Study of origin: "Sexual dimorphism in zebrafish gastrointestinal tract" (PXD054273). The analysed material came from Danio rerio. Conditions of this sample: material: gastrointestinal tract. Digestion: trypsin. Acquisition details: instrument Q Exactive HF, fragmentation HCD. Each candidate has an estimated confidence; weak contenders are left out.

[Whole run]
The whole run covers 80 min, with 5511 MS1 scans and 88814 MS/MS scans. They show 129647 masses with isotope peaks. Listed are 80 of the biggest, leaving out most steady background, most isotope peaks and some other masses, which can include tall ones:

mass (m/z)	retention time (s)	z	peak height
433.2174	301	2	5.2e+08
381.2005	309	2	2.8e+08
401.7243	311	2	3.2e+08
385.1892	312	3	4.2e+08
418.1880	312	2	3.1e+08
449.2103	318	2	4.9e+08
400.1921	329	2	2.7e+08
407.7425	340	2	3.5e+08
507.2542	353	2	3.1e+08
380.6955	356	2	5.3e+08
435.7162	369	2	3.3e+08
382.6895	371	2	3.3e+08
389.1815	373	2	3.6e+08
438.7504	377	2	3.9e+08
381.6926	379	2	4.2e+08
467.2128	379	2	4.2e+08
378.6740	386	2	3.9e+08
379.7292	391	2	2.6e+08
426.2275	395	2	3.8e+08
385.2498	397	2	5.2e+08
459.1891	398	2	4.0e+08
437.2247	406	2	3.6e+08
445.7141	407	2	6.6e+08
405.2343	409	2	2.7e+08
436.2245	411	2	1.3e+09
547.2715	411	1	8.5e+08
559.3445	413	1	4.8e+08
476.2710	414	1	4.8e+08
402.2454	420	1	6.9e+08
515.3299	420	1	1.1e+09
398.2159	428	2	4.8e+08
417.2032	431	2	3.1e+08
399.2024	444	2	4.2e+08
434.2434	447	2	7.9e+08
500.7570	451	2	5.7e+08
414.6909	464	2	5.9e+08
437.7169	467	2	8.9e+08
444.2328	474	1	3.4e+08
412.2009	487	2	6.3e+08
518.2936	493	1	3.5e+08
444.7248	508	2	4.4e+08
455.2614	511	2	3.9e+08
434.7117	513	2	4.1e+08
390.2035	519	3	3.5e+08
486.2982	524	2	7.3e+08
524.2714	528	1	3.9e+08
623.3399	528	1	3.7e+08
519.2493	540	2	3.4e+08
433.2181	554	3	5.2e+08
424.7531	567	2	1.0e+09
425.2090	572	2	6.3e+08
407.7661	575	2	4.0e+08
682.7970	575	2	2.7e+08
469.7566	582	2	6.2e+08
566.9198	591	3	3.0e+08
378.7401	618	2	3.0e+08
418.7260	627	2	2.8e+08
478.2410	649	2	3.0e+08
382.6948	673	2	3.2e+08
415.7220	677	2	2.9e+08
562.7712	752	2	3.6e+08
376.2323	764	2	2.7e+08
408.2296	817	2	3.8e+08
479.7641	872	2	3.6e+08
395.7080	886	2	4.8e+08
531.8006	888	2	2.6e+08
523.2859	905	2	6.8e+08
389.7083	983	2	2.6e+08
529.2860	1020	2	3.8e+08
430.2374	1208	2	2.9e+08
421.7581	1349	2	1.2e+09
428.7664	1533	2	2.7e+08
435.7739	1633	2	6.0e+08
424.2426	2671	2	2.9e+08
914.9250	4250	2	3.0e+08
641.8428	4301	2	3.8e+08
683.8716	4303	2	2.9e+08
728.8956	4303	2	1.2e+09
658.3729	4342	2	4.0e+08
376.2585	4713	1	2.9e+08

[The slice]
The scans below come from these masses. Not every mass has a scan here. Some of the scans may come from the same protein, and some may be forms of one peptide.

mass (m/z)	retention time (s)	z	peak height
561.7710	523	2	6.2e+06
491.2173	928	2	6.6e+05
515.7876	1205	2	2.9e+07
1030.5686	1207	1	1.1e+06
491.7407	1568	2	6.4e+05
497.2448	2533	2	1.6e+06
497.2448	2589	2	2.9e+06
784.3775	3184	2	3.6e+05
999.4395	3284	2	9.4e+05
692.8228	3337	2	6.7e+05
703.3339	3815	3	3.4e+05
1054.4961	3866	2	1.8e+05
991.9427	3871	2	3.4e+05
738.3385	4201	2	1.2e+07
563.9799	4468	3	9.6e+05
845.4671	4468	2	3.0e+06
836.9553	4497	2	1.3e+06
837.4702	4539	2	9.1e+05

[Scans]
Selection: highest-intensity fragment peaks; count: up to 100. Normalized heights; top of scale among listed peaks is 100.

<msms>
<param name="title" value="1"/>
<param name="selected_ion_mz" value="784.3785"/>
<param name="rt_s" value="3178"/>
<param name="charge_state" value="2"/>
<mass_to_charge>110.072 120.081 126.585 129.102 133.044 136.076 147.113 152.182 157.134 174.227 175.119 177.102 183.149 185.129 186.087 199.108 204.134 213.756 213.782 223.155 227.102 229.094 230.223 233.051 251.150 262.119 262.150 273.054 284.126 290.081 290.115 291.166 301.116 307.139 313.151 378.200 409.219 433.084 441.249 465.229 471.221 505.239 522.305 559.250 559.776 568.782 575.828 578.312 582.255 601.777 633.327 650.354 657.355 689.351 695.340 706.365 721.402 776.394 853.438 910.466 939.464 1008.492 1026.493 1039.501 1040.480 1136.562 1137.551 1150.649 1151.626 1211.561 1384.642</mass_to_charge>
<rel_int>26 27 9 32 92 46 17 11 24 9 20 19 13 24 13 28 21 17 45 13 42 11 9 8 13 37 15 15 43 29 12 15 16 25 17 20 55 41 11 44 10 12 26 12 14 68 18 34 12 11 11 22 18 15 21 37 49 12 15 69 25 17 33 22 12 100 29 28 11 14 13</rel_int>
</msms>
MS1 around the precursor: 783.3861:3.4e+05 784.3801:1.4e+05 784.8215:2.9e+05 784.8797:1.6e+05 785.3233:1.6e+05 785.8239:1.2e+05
What it could be:
* LAGDGQSW[+31.9898]AQIFSR [very likely]
What each peak is: 120.081 imm. F, 157.134 a2, 175.119 y1, 185.129 b2, 262.150 y2, 409.219 y3, 505.239 y8-17^2, 522.305 y4, 568.782 y9-18^2, 633.327 y5-17, 650.354 y5, 721.402 y6, 939.464 y7, 1008.492 y8-18, 1026.493 y8, 1136.562 y9-18, 1137.551 y9-17, 1211.561 y10

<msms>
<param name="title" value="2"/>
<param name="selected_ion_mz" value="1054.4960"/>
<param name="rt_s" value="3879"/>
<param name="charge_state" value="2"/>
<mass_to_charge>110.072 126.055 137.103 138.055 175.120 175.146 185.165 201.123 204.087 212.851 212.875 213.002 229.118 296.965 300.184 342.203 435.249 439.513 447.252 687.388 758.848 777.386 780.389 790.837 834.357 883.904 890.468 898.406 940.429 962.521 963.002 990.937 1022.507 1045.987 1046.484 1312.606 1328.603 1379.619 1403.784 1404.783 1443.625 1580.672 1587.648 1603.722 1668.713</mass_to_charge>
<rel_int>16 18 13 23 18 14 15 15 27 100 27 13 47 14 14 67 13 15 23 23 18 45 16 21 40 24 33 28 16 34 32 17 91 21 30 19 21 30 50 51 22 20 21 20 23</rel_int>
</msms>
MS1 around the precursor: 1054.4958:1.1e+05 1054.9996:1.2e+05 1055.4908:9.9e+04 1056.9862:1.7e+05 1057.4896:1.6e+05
What it could be:
* DLLVSHDTWNNYQSM[+15.9949]LR [very likely]
What each peak is: 110.072 imm. H, 175.120 y1, 201.123 a2, 229.118 b2, 342.203 b3, 758.848 y12-64^2, 780.389 b7, 790.837 y12^2, 834.357 y13^2, 883.904 y14^2, 940.429 y15^2, 1045.987 prec-17^2, 1046.484 prec-17^2 isotope, 1328.603 y10, 1443.625 y11, 1580.672 y12, 1603.722 y13-64

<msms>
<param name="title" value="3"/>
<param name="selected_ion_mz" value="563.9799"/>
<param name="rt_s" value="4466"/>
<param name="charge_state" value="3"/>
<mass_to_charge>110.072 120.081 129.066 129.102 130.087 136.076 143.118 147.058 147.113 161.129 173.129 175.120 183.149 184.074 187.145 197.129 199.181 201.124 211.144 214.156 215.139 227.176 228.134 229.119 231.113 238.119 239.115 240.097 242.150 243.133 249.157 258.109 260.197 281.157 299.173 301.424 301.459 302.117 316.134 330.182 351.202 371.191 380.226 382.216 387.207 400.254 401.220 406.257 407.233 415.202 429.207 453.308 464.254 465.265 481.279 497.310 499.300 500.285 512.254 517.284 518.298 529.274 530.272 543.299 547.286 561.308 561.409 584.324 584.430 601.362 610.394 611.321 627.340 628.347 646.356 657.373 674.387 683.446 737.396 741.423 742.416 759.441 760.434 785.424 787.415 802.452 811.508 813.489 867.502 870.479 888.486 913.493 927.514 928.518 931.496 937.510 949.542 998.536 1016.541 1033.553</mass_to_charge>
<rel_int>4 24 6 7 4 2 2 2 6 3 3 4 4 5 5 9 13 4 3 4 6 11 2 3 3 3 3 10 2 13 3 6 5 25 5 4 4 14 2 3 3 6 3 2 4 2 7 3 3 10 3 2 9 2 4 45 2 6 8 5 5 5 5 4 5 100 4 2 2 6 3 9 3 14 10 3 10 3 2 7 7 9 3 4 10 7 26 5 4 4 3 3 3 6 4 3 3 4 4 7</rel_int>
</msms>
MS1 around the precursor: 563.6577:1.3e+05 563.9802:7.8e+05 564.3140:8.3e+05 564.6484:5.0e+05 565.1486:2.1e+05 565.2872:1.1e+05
What it could be:
* QGLFTVLEQIPGM[+15.9949]IK [near certain]
What each peak is: 120.081 imm. F, 129.102 y1-18, 130.087 y1-17, 147.113 y1, 173.129 internal-TV-28, 183.149 internal-IP-28, 201.124 internal-TV, 211.144 internal-IP, 214.156 internal-QI-28, 215.139 internal-LE-28, 240.097 internal-EQ-18, 242.150 internal-QI, 243.133 internal-LE, 249.157 y5-64^2, 258.109 internal-EQ, 260.197 y2, 281.157 y5^2, 299.173 b3, 302.117 internal-PGM[+15.9949], 371.191 internal-LEQ, 400.254 y4-64, 407.233 y3, 415.202 internal-IPGM[+15.9949], 464.254 y4, 497.310 y5-64, 529.274 b5-18, 547.286 b5, 561.308 y5, 610.394 y6-64, 628.347 b6-18, 646.356 b6, 657.373 y6-17, 674.387 y6, 741.423 b7-18, 742.416 b7-17, 759.441 b7, 785.424 y7-17, 802.452 y7, 870.479 b8-18, 888.486 b8, 913.493 y8-18, 931.496 y8, 998.536 b9-18, 1016.541 b9

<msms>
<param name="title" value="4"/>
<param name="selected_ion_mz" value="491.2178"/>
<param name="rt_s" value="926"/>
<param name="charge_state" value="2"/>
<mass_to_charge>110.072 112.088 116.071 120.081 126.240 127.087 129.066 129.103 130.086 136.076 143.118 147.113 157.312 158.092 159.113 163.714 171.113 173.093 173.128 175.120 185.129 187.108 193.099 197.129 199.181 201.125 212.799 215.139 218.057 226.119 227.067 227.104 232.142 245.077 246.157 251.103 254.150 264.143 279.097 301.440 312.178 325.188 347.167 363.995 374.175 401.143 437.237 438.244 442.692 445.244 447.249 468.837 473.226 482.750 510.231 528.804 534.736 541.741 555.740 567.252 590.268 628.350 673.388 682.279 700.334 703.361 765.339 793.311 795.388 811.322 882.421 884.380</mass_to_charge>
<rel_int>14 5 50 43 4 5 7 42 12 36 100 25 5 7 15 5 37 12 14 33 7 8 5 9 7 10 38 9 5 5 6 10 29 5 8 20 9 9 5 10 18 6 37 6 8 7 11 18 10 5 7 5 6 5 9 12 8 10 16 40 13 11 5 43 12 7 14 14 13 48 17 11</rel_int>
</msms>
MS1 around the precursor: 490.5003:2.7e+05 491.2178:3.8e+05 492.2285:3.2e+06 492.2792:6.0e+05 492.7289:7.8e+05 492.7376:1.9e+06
What it could be:
* GLEDGYN[+0.9840]GR [near certain]
What each peak is: 112.088 imm. R-17, 136.076 imm. Y, 143.118 a2, 158.092 y1-17, 171.113 b2, 175.120 y1, 232.142 y2, 347.167 y3, 510.231 y4, 567.252 y5, 682.279 y6, 793.311 y7-18, 811.322 y7

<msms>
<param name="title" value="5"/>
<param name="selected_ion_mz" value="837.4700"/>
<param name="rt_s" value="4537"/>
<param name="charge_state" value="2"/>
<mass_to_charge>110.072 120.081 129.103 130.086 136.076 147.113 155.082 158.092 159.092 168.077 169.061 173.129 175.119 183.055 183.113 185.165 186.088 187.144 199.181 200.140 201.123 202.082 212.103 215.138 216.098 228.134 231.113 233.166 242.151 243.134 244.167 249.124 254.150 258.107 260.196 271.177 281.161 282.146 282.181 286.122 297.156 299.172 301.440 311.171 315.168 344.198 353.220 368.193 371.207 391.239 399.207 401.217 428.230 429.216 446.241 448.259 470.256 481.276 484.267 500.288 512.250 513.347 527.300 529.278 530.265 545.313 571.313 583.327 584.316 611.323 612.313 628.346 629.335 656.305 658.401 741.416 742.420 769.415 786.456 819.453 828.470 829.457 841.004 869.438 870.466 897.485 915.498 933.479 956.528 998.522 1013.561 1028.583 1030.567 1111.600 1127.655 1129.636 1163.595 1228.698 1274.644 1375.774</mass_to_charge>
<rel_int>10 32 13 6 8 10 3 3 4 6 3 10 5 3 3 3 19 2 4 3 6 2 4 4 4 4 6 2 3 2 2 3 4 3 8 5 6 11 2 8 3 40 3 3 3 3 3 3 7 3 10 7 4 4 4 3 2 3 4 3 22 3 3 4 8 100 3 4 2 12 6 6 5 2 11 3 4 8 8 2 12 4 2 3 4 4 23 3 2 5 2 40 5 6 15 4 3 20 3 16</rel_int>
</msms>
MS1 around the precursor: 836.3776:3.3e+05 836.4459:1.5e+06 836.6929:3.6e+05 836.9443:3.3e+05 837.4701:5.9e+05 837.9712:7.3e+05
Against scan 3, this peptide measures about 15.99 Da lighter. Shared peaks include that scan's b3, y1 and y2. Moved by the same mass: scan 3's y3 to 391.239, y4 to 448.259, y5 to 545.313, y6 to 658.401, y7 to 786.456.
What it could be:
* QGLFTVLEQIPGMIK [near certain]
What each peak is: 120.081 imm. F, 129.103 y1-18, 130.086 y1-17, 147.113 y1, 155.082 internal-PG, 158.092 a2, 168.077 b2-18, 169.061 b2-17, 173.129 internal-TV-28, 183.113 internal-TV-18, 186.088 b2, 201.123 internal-TV, 215.138 internal-LE-28, 231.113 internal-FT-18, 242.151 internal-QI, 243.134 internal-LE, 249.124 internal-FT, 258.107 internal-EQ, 260.196 y2, 271.177 a3, 281.161 b3-18, 282.146 b3-17, 286.122 internal-PGM, 299.172 b3, 391.239 y3, 399.207 internal-IPGM, 428.230 b4-18, 429.216 b4-17, 446.241 b4, 448.259 y4, 529.278 b5-18, 530.265 b5-17, 545.313 y5, 628.346 b6-18, 629.335 b6-17, 658.401 y6, 742.420 b7-17, 786.456 y7, 828.470 prec-18^2, 870.466 b8-18, 897.485 y8-18, 915.498 y8, 1028.583 y9, 1127.655 y10, 1129.636 b10, 1228.698 y11, 1375.774 y12

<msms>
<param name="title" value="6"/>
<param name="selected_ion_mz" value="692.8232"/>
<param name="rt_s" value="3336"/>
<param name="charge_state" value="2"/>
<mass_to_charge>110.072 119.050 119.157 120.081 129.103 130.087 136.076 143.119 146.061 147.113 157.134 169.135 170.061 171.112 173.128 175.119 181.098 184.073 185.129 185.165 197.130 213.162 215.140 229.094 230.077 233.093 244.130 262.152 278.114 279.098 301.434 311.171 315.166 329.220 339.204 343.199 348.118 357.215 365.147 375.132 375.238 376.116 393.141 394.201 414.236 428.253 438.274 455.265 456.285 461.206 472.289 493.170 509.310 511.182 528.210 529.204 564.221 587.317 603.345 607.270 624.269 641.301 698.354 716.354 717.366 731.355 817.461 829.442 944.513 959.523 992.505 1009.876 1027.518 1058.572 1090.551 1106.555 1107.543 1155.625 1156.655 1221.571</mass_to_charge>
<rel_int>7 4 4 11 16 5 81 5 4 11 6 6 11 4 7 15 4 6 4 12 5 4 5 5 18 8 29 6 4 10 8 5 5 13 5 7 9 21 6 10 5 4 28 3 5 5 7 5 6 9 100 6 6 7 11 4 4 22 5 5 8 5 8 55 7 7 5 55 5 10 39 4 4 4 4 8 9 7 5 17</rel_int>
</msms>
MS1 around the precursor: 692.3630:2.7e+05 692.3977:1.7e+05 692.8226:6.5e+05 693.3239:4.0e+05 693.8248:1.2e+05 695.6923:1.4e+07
What it could be:
* YN[+0.9840]NYLEDPLSR [very likely]
* YNN[+0.9840]YLEDPLSR [long shot]
Too few site-determining ions to place the modification firmly.
What each peak is (best match): 136.076 imm. Y, 175.119 y1, 230.077 internal-N[+0.9840]N, 262.152 y2, 278.114 internal-NY, 279.098 b2, 365.147 a3, 375.132 b3-18, 375.238 y3, 376.116 b3-17, 393.141 b3, 455.265 y4-17, 472.289 y4, 587.317 y5, 698.354 y6-18, 716.354 y6, 829.442 y7, 992.505 y8, 1106.555 y9, 1221.571 y10

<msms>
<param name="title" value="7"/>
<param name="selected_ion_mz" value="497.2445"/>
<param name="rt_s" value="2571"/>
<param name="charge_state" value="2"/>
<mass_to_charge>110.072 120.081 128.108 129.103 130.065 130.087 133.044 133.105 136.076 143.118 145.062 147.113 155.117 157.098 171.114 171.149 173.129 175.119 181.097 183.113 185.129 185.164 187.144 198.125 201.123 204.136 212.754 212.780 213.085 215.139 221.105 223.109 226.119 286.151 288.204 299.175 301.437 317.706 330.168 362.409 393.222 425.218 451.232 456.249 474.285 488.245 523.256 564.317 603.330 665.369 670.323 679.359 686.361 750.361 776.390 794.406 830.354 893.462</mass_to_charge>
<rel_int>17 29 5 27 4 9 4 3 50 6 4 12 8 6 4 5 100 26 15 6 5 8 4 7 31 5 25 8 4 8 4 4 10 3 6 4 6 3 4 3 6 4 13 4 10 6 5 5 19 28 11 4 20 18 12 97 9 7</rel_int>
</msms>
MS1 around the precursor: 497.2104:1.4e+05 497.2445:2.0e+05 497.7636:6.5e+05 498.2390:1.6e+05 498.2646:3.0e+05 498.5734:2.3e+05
What it could be:
* GSVM[+15.9949]EWLR [very likely]
What each peak is: 145.062 b2, 175.119 y1, 226.119 b3-18, 288.204 y2, 393.222 y6-64^2, 425.218 y6^2, 474.285 y3, 488.245 prec-18^2, 603.330 y4, 686.361 y5-64, 750.361 y5

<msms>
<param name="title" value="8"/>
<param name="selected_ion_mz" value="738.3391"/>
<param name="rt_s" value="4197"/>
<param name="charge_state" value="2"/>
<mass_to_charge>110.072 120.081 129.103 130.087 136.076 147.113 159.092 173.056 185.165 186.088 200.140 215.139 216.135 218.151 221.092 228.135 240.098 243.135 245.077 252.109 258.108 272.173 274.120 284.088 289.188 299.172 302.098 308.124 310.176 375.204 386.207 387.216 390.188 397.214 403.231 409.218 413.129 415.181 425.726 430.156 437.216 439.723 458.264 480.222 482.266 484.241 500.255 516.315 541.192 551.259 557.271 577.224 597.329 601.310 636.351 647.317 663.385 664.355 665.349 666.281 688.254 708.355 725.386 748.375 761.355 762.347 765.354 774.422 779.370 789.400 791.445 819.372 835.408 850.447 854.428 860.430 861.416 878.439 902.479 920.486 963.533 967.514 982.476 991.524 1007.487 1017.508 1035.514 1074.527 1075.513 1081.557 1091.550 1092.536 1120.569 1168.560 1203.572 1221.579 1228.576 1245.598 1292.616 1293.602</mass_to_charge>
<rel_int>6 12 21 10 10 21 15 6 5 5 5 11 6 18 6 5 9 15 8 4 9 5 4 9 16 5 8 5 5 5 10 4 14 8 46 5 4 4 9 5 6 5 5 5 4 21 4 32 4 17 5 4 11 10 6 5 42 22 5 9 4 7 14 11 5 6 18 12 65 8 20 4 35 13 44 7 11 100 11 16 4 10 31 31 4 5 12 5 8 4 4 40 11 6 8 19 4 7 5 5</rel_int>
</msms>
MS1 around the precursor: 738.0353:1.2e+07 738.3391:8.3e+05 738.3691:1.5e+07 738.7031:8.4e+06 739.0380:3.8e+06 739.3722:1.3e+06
What it could be:
* YGSWFSFSQNPR [very likely]
What each peak is: 120.081 imm. F, 136.076 imm. Y, 159.092 imm. W, 221.092 b2, 272.173 y2, 308.124 b3, 601.310 y5, 748.375 y6, 835.408 y7, 982.476 y8, 1168.560 y9
Probably mixed in: LGEHNIDVLEGNEQFINAAK, 3+, precursor 737.71. Ions: 147.113 y1, 218.151 y2, 289.188 y3, 403.231 y4, 437.216 b4, 516.315 y5, 551.259 b5, 663.385 y6, 779.370 b7, 791.445 y7, 878.439 b8, 920.486 y8, 991.524 b9, 1091.550 y10, 1120.569 b10

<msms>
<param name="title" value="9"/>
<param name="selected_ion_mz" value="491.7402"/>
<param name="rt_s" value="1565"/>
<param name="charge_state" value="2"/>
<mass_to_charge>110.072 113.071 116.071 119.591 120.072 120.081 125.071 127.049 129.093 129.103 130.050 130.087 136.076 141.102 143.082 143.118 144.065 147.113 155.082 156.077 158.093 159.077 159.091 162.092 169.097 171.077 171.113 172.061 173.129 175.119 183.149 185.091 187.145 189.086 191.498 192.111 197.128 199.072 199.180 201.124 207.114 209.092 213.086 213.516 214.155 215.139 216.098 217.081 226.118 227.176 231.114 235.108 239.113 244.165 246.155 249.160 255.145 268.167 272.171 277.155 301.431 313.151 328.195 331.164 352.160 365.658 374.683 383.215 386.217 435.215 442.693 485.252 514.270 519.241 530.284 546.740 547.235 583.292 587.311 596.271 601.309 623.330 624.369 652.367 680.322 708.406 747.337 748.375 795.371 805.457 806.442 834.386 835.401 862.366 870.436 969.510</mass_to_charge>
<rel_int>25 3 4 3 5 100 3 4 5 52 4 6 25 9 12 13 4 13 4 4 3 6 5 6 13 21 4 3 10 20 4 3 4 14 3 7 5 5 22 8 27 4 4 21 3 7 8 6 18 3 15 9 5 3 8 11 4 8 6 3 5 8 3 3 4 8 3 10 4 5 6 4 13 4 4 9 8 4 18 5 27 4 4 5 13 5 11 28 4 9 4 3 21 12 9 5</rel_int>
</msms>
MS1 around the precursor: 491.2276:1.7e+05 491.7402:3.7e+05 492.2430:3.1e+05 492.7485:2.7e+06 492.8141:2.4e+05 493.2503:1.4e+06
Relative to scan 8, the neutral mass is about 493.20 Da lighter. The peaks in common include that scan's y2, y5, y6 and y7.
What it could be:
* FSFSQNPR [near certain]
What each peak is: 120.081 imm. F, 158.093 y1-17, 175.119 y1, 207.114 a2, 235.108 b2, 255.145 y2-17, 272.171 y2, 374.683 y6^2, 386.217 y3, 514.270 y4, 583.292 y5-18, 601.309 y5, 748.375 y6, 835.401 y7

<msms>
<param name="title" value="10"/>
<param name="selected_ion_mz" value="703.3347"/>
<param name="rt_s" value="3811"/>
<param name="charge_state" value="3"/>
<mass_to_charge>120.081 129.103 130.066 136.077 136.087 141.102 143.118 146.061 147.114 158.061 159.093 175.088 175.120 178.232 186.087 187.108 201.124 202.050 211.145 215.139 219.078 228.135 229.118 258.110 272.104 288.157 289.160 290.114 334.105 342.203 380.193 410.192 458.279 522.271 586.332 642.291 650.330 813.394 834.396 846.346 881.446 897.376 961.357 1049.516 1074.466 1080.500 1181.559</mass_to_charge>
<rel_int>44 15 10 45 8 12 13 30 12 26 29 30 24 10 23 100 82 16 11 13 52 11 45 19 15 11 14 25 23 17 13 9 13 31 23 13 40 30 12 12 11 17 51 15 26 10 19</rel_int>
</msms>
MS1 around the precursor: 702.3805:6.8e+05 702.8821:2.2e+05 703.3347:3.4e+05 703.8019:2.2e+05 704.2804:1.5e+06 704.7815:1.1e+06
The same neutral mass as scan 2, in a different charge state. The peaks in common include scan 2's b2, b3 and y1.
What it could be:
* DLLVSHDTWNNYQSM[+15.9949]LR [near certain]
What each peak is: 136.077 imm. Y, 159.093 imm. W, 175.120 y1, 201.124 a2, 229.118 b2, 342.203 b3, 522.271 y4, 586.332 y5-64, 650.330 y5, 813.394 y6, 1181.559 b10

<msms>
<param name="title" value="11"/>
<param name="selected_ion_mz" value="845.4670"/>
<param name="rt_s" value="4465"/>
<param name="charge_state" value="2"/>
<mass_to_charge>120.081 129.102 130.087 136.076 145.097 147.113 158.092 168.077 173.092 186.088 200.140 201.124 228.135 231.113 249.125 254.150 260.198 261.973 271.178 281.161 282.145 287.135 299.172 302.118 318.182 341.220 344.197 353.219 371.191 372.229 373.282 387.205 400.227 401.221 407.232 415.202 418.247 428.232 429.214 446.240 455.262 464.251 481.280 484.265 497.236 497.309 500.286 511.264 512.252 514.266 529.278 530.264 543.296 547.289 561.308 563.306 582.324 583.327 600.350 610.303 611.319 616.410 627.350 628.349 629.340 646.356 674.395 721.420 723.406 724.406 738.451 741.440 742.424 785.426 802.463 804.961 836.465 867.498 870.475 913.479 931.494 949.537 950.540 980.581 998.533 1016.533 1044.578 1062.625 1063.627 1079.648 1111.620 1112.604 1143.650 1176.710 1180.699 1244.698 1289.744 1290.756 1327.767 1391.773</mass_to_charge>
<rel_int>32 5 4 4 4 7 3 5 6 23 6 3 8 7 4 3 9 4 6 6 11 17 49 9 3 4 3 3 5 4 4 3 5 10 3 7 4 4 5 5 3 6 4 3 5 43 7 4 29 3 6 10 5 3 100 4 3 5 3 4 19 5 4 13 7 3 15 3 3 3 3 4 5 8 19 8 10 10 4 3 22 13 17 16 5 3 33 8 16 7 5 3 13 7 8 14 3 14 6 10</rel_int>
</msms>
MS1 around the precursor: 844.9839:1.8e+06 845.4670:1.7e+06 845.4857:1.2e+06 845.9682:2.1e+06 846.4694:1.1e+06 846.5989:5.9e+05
Same neutral mass as scan 3, in a different charge state and at about the same time. Recurring here: scan 3's b9, y1, y2, y3, y4, y5, y6 and y8.
What it could be:
* QGLFTVLEQIPGM[+15.9949]IK [near certain]
What each peak is: 120.081 imm. F, 129.102 y1-18, 130.087 y1-17, 147.113 y1, 158.092 a2, 168.077 b2-18, 186.088 b2, 201.124 internal-TV, 231.113 internal-FT-18, 249.125 internal-FT, 260.198 y2, 271.178 a3, 281.161 b3-18, 282.145 b3-17, 299.172 b3, 302.118 internal-PGM[+15.9949], 318.182 internal-GLF, 371.191 internal-LEQ, 407.232 y3, 415.202 internal-IPGM[+15.9949], 418.247 a4, 428.232 b4-18, 429.214 b4-17, 446.240 b4, 464.251 y4, 497.309 y5-64, 529.278 b5-18, 530.264 b5-17, 547.289 b5, 561.308 y5, 628.349 b6-18, 629.340 b6-17, 646.356 b6, 674.395 y6, 738.451 y7-64, 741.440 b7-18, 742.424 b7-17, 785.426 y7-17, 836.465 prec-18^2, 867.498 y8-64, 870.475 b8-18, 913.479 y8-18, 931.494 y8, 980.581 y9-64, 998.533 b9-18, 1016.533 b9, 1044.578 y9, 1079.648 y10-64, 1111.620 b10-18, 1112.604 b10-17, 1143.650 y10, 1180.699 y11-64, 1244.698 y11, 1327.767 y12-64, 1391.773 y12
Probably mixed in: TANINLLFGEGSVILK, 2+, precursor 844.98. Ions: 173.092 b2, 287.135 b3, 373.282 y3, 514.266 b5, 627.350 b6, 802.463 y8, 949.537 y9, 1062.625 y10, 1289.744 y12

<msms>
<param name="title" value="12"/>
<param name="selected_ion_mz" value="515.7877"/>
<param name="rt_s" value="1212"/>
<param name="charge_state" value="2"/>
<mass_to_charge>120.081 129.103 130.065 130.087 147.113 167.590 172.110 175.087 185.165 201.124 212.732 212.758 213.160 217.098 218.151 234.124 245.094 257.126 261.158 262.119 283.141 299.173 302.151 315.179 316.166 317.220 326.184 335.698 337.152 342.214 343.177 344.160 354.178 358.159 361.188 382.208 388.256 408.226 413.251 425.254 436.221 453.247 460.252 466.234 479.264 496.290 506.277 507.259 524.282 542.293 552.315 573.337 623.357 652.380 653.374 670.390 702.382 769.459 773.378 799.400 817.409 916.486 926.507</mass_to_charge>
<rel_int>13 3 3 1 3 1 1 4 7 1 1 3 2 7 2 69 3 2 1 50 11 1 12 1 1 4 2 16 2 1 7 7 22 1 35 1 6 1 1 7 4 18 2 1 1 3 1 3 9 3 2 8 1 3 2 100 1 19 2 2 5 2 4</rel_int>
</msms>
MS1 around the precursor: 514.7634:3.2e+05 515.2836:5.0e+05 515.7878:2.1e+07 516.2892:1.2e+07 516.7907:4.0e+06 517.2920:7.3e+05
What it could be:
* NFVPGQAVAK [near certain]
What each peak is: 120.081 imm. F, 129.103 y1-18, 130.087 y1-17, 147.113 y1, 201.124 y2-17, 218.151 y2, 234.124 a2, 245.094 b2-17, 257.126 internal-GQA, 262.119 b2, 283.141 internal-PGQ, 299.173 internal-QAV, 317.220 y3, 335.698 y7^2, 343.177 b3-18, 344.160 b3-17, 354.178 internal-PGQA, 361.188 b3, 382.208 internal-VPGQ, 388.256 y4, 453.247 internal-PGQAV, 524.282 internal-PGQAVA, 573.337 y6, 670.390 y7, 769.459 y8

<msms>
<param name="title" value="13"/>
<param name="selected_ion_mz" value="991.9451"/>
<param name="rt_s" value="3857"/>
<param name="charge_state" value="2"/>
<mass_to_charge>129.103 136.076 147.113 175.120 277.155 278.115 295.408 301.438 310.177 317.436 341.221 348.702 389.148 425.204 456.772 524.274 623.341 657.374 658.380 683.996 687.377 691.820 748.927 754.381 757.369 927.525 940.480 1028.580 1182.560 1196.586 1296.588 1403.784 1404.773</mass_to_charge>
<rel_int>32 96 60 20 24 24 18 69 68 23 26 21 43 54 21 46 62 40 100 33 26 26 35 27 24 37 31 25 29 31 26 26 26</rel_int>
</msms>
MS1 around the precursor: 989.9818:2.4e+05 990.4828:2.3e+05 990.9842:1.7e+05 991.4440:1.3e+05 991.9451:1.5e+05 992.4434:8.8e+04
What it could be:
* YNSGTYNNQWMVVDYK picked at isotope +1 [near certain]
What each peak is: 129.103 y1-18, 136.076 imm. Y, 147.113 y1, 278.115 b2, 310.177 y2, 425.204 y3, 524.274 y4, 623.341 y5, 754.381 y6, 1182.560 y9, 1296.588 y10

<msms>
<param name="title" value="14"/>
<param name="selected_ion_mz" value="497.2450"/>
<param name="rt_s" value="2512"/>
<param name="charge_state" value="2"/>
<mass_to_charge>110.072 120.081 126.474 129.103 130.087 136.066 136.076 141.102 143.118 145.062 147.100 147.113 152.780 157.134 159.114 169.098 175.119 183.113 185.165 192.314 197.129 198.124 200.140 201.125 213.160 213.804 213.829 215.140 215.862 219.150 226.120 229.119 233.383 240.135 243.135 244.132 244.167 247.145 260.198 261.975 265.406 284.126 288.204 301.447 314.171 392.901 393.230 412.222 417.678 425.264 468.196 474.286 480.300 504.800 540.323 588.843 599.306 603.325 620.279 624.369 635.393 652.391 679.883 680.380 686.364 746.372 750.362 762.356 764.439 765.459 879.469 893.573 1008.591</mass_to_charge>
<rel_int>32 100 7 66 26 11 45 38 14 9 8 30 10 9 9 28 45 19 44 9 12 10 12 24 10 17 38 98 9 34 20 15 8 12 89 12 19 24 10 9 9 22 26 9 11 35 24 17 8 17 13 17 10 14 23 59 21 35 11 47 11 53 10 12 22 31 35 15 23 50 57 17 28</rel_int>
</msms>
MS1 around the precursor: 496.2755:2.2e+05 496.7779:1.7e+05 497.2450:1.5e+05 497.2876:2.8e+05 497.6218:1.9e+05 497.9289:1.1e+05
Same precursor as scan 7. The peaks in common include that scan's b2, y1, y2, y3, y4 and y5.
What it could be:
* GSVM[+15.9949]EWLR [very likely]
What each peak is: 145.062 b2, 175.119 y1, 226.120 b3-18, 244.132 b3, 288.204 y2, 474.286 y3, 603.325 y4, 686.364 y5-64, 750.362 y5

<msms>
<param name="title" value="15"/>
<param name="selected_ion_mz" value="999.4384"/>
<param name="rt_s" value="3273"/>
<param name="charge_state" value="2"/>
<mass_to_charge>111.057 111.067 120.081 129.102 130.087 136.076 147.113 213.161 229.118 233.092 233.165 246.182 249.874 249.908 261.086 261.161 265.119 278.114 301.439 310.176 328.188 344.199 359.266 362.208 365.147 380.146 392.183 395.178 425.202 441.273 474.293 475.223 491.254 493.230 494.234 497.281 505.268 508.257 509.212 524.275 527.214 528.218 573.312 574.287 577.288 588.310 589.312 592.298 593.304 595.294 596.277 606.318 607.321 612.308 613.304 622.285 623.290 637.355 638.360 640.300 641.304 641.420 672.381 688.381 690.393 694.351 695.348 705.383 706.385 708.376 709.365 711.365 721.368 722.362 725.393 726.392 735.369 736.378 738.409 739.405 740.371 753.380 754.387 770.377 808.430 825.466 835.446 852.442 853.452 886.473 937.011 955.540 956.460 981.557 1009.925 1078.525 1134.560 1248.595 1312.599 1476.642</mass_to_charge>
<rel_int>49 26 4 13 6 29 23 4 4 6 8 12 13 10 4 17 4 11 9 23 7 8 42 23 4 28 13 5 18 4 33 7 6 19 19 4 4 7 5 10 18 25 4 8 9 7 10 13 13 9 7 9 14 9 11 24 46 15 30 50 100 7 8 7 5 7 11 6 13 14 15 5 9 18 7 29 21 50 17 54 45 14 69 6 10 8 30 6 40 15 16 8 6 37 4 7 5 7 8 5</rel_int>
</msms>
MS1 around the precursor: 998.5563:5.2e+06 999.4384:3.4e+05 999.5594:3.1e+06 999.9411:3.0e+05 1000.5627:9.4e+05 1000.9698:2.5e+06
What it could be:
* YNSGTYNNQWM[+15.9949]VVDYK [very likely]
What each peak is: 129.102 y1-18, 130.087 y1-17, 136.076 imm. Y, 147.113 y1, 261.086 b2-17, 278.114 b2, 310.176 y2, 365.147 b3, 425.202 y3, 524.275 y4, 606.318 y5-17, 770.377 y6, 956.460 y7, 1134.560 y9-64, 1248.595 y10-64, 1312.599 y10

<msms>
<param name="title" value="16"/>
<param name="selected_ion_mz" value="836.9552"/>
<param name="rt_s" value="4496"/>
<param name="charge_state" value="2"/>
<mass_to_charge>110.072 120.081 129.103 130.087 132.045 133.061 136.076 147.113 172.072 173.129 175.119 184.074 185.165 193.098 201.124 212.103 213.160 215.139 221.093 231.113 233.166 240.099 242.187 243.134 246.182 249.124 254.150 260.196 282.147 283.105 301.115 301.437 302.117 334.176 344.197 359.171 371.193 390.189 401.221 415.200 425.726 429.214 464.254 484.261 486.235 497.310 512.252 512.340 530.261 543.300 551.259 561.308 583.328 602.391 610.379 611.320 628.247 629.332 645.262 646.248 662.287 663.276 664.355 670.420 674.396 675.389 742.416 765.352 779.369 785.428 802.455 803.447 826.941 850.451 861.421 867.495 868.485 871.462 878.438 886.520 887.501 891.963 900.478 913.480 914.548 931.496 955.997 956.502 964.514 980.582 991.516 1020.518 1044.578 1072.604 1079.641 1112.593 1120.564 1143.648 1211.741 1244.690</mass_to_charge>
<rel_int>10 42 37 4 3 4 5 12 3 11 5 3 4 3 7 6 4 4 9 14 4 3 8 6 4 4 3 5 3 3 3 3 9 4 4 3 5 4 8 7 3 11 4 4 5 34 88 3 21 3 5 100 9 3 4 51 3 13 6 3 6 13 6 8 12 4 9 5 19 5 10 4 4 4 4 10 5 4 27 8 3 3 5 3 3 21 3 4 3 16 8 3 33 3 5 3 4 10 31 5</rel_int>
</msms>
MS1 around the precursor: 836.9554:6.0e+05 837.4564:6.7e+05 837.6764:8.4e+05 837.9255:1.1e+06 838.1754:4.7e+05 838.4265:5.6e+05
Compared with scan 3, the neutral mass is about 17.02 Da lighter. Recurring here: scan 3's y1, y2, y4, y5, y6, y7 and y8. Moved by the same mass: that scan's b3 to 282.147, b5 to 530.261, b6 to 629.332, b7 to 742.416, b8 to 871.462.
What it could be:
* [-17.0265]-QGLFTVLEQIPGM[+15.9949]IK [near certain]
What each peak is: 120.081 imm. F, 129.103 y1-18, 130.087 y1-17, 147.113 y1, 173.129 internal-TV-28, 185.165 internal-VL-28, 201.124 internal-TV, 213.160 internal-VL, 215.139 internal-LE-28, 231.113 internal-FT-18, 242.187 y2-18, 243.134 internal-LE, 249.124 internal-FT, 254.150 a3, 260.196 y2, 282.147 b3, 302.117 internal-PGM[+15.9949], 371.193 internal-LEQ, 401.221 a4, 415.200 internal-IPGM[+15.9949], 429.214 b4, 464.254 y4, 497.310 y5-64, 512.252 b5-18, 530.261 b5, 561.308 y5, 611.320 b6-18, 629.332 b6, 674.396 y6, 742.416 b7, 785.428 y7-17, 802.455 y7, 867.495 y8-64, 871.462 b8, 913.480 y8-18, 931.496 y8, 980.582 y9-64, 1044.578 y9, 1112.593 b10, 1143.648 y10, 1244.690 y11

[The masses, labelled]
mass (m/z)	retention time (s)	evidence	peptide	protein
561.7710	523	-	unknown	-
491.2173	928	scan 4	GLEDGYN[+0.9840]GR	plbd2
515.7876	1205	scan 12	NFVPGQAVAK	plbd2
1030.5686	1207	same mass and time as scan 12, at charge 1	NFVPGQAVAK	plbd2
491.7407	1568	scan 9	FSFSQNPR	plbd2
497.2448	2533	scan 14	GSVM[+15.9949]EWLR	plbd2
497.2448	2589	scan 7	GSVM[+15.9949]EWLR	plbd2
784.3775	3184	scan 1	LAGDGQSW[+31.9898]AQIFSR	plbd2
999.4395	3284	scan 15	YNSGTYNNQWM[+15.9949]VVDYK	plbd2
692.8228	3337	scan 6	YN[+0.9840]NYLEDPLSR (site uncertain)	plbd2
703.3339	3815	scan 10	DLLVSHDTWNNYQSM[+15.9949]LR	plbd2
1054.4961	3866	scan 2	DLLVSHDTWNNYQSM[+15.9949]LR	plbd2
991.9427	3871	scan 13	YNSGTYNNQWMVVDYK picked at isotope +1	plbd2
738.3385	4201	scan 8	YGSWFSFSQNPR	plbd2
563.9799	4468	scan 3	QGLFTVLEQIPGM[+15.9949]IK	plbd2
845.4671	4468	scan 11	QGLFTVLEQIPGM[+15.9949]IK	plbd2
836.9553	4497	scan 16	[-17.0265]-QGLFTVLEQIPGM[+15.9949]IK	plbd2
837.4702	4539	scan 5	QGLFTVLEQIPGMIK	plbd2

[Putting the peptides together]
- Scans 1, 2, 3, 4, 5, 6, 7, 8, 9, 10, 11, 12, 13, 14, 15 and 16: 10 peptides of Phospholipase B-like 2 isoform X1 (plbd2, A0AC58GCU0). These scans cover residues 126-134, 191-207, 275-282, 289-343, 381-392 and 415-425 of its 524 residues.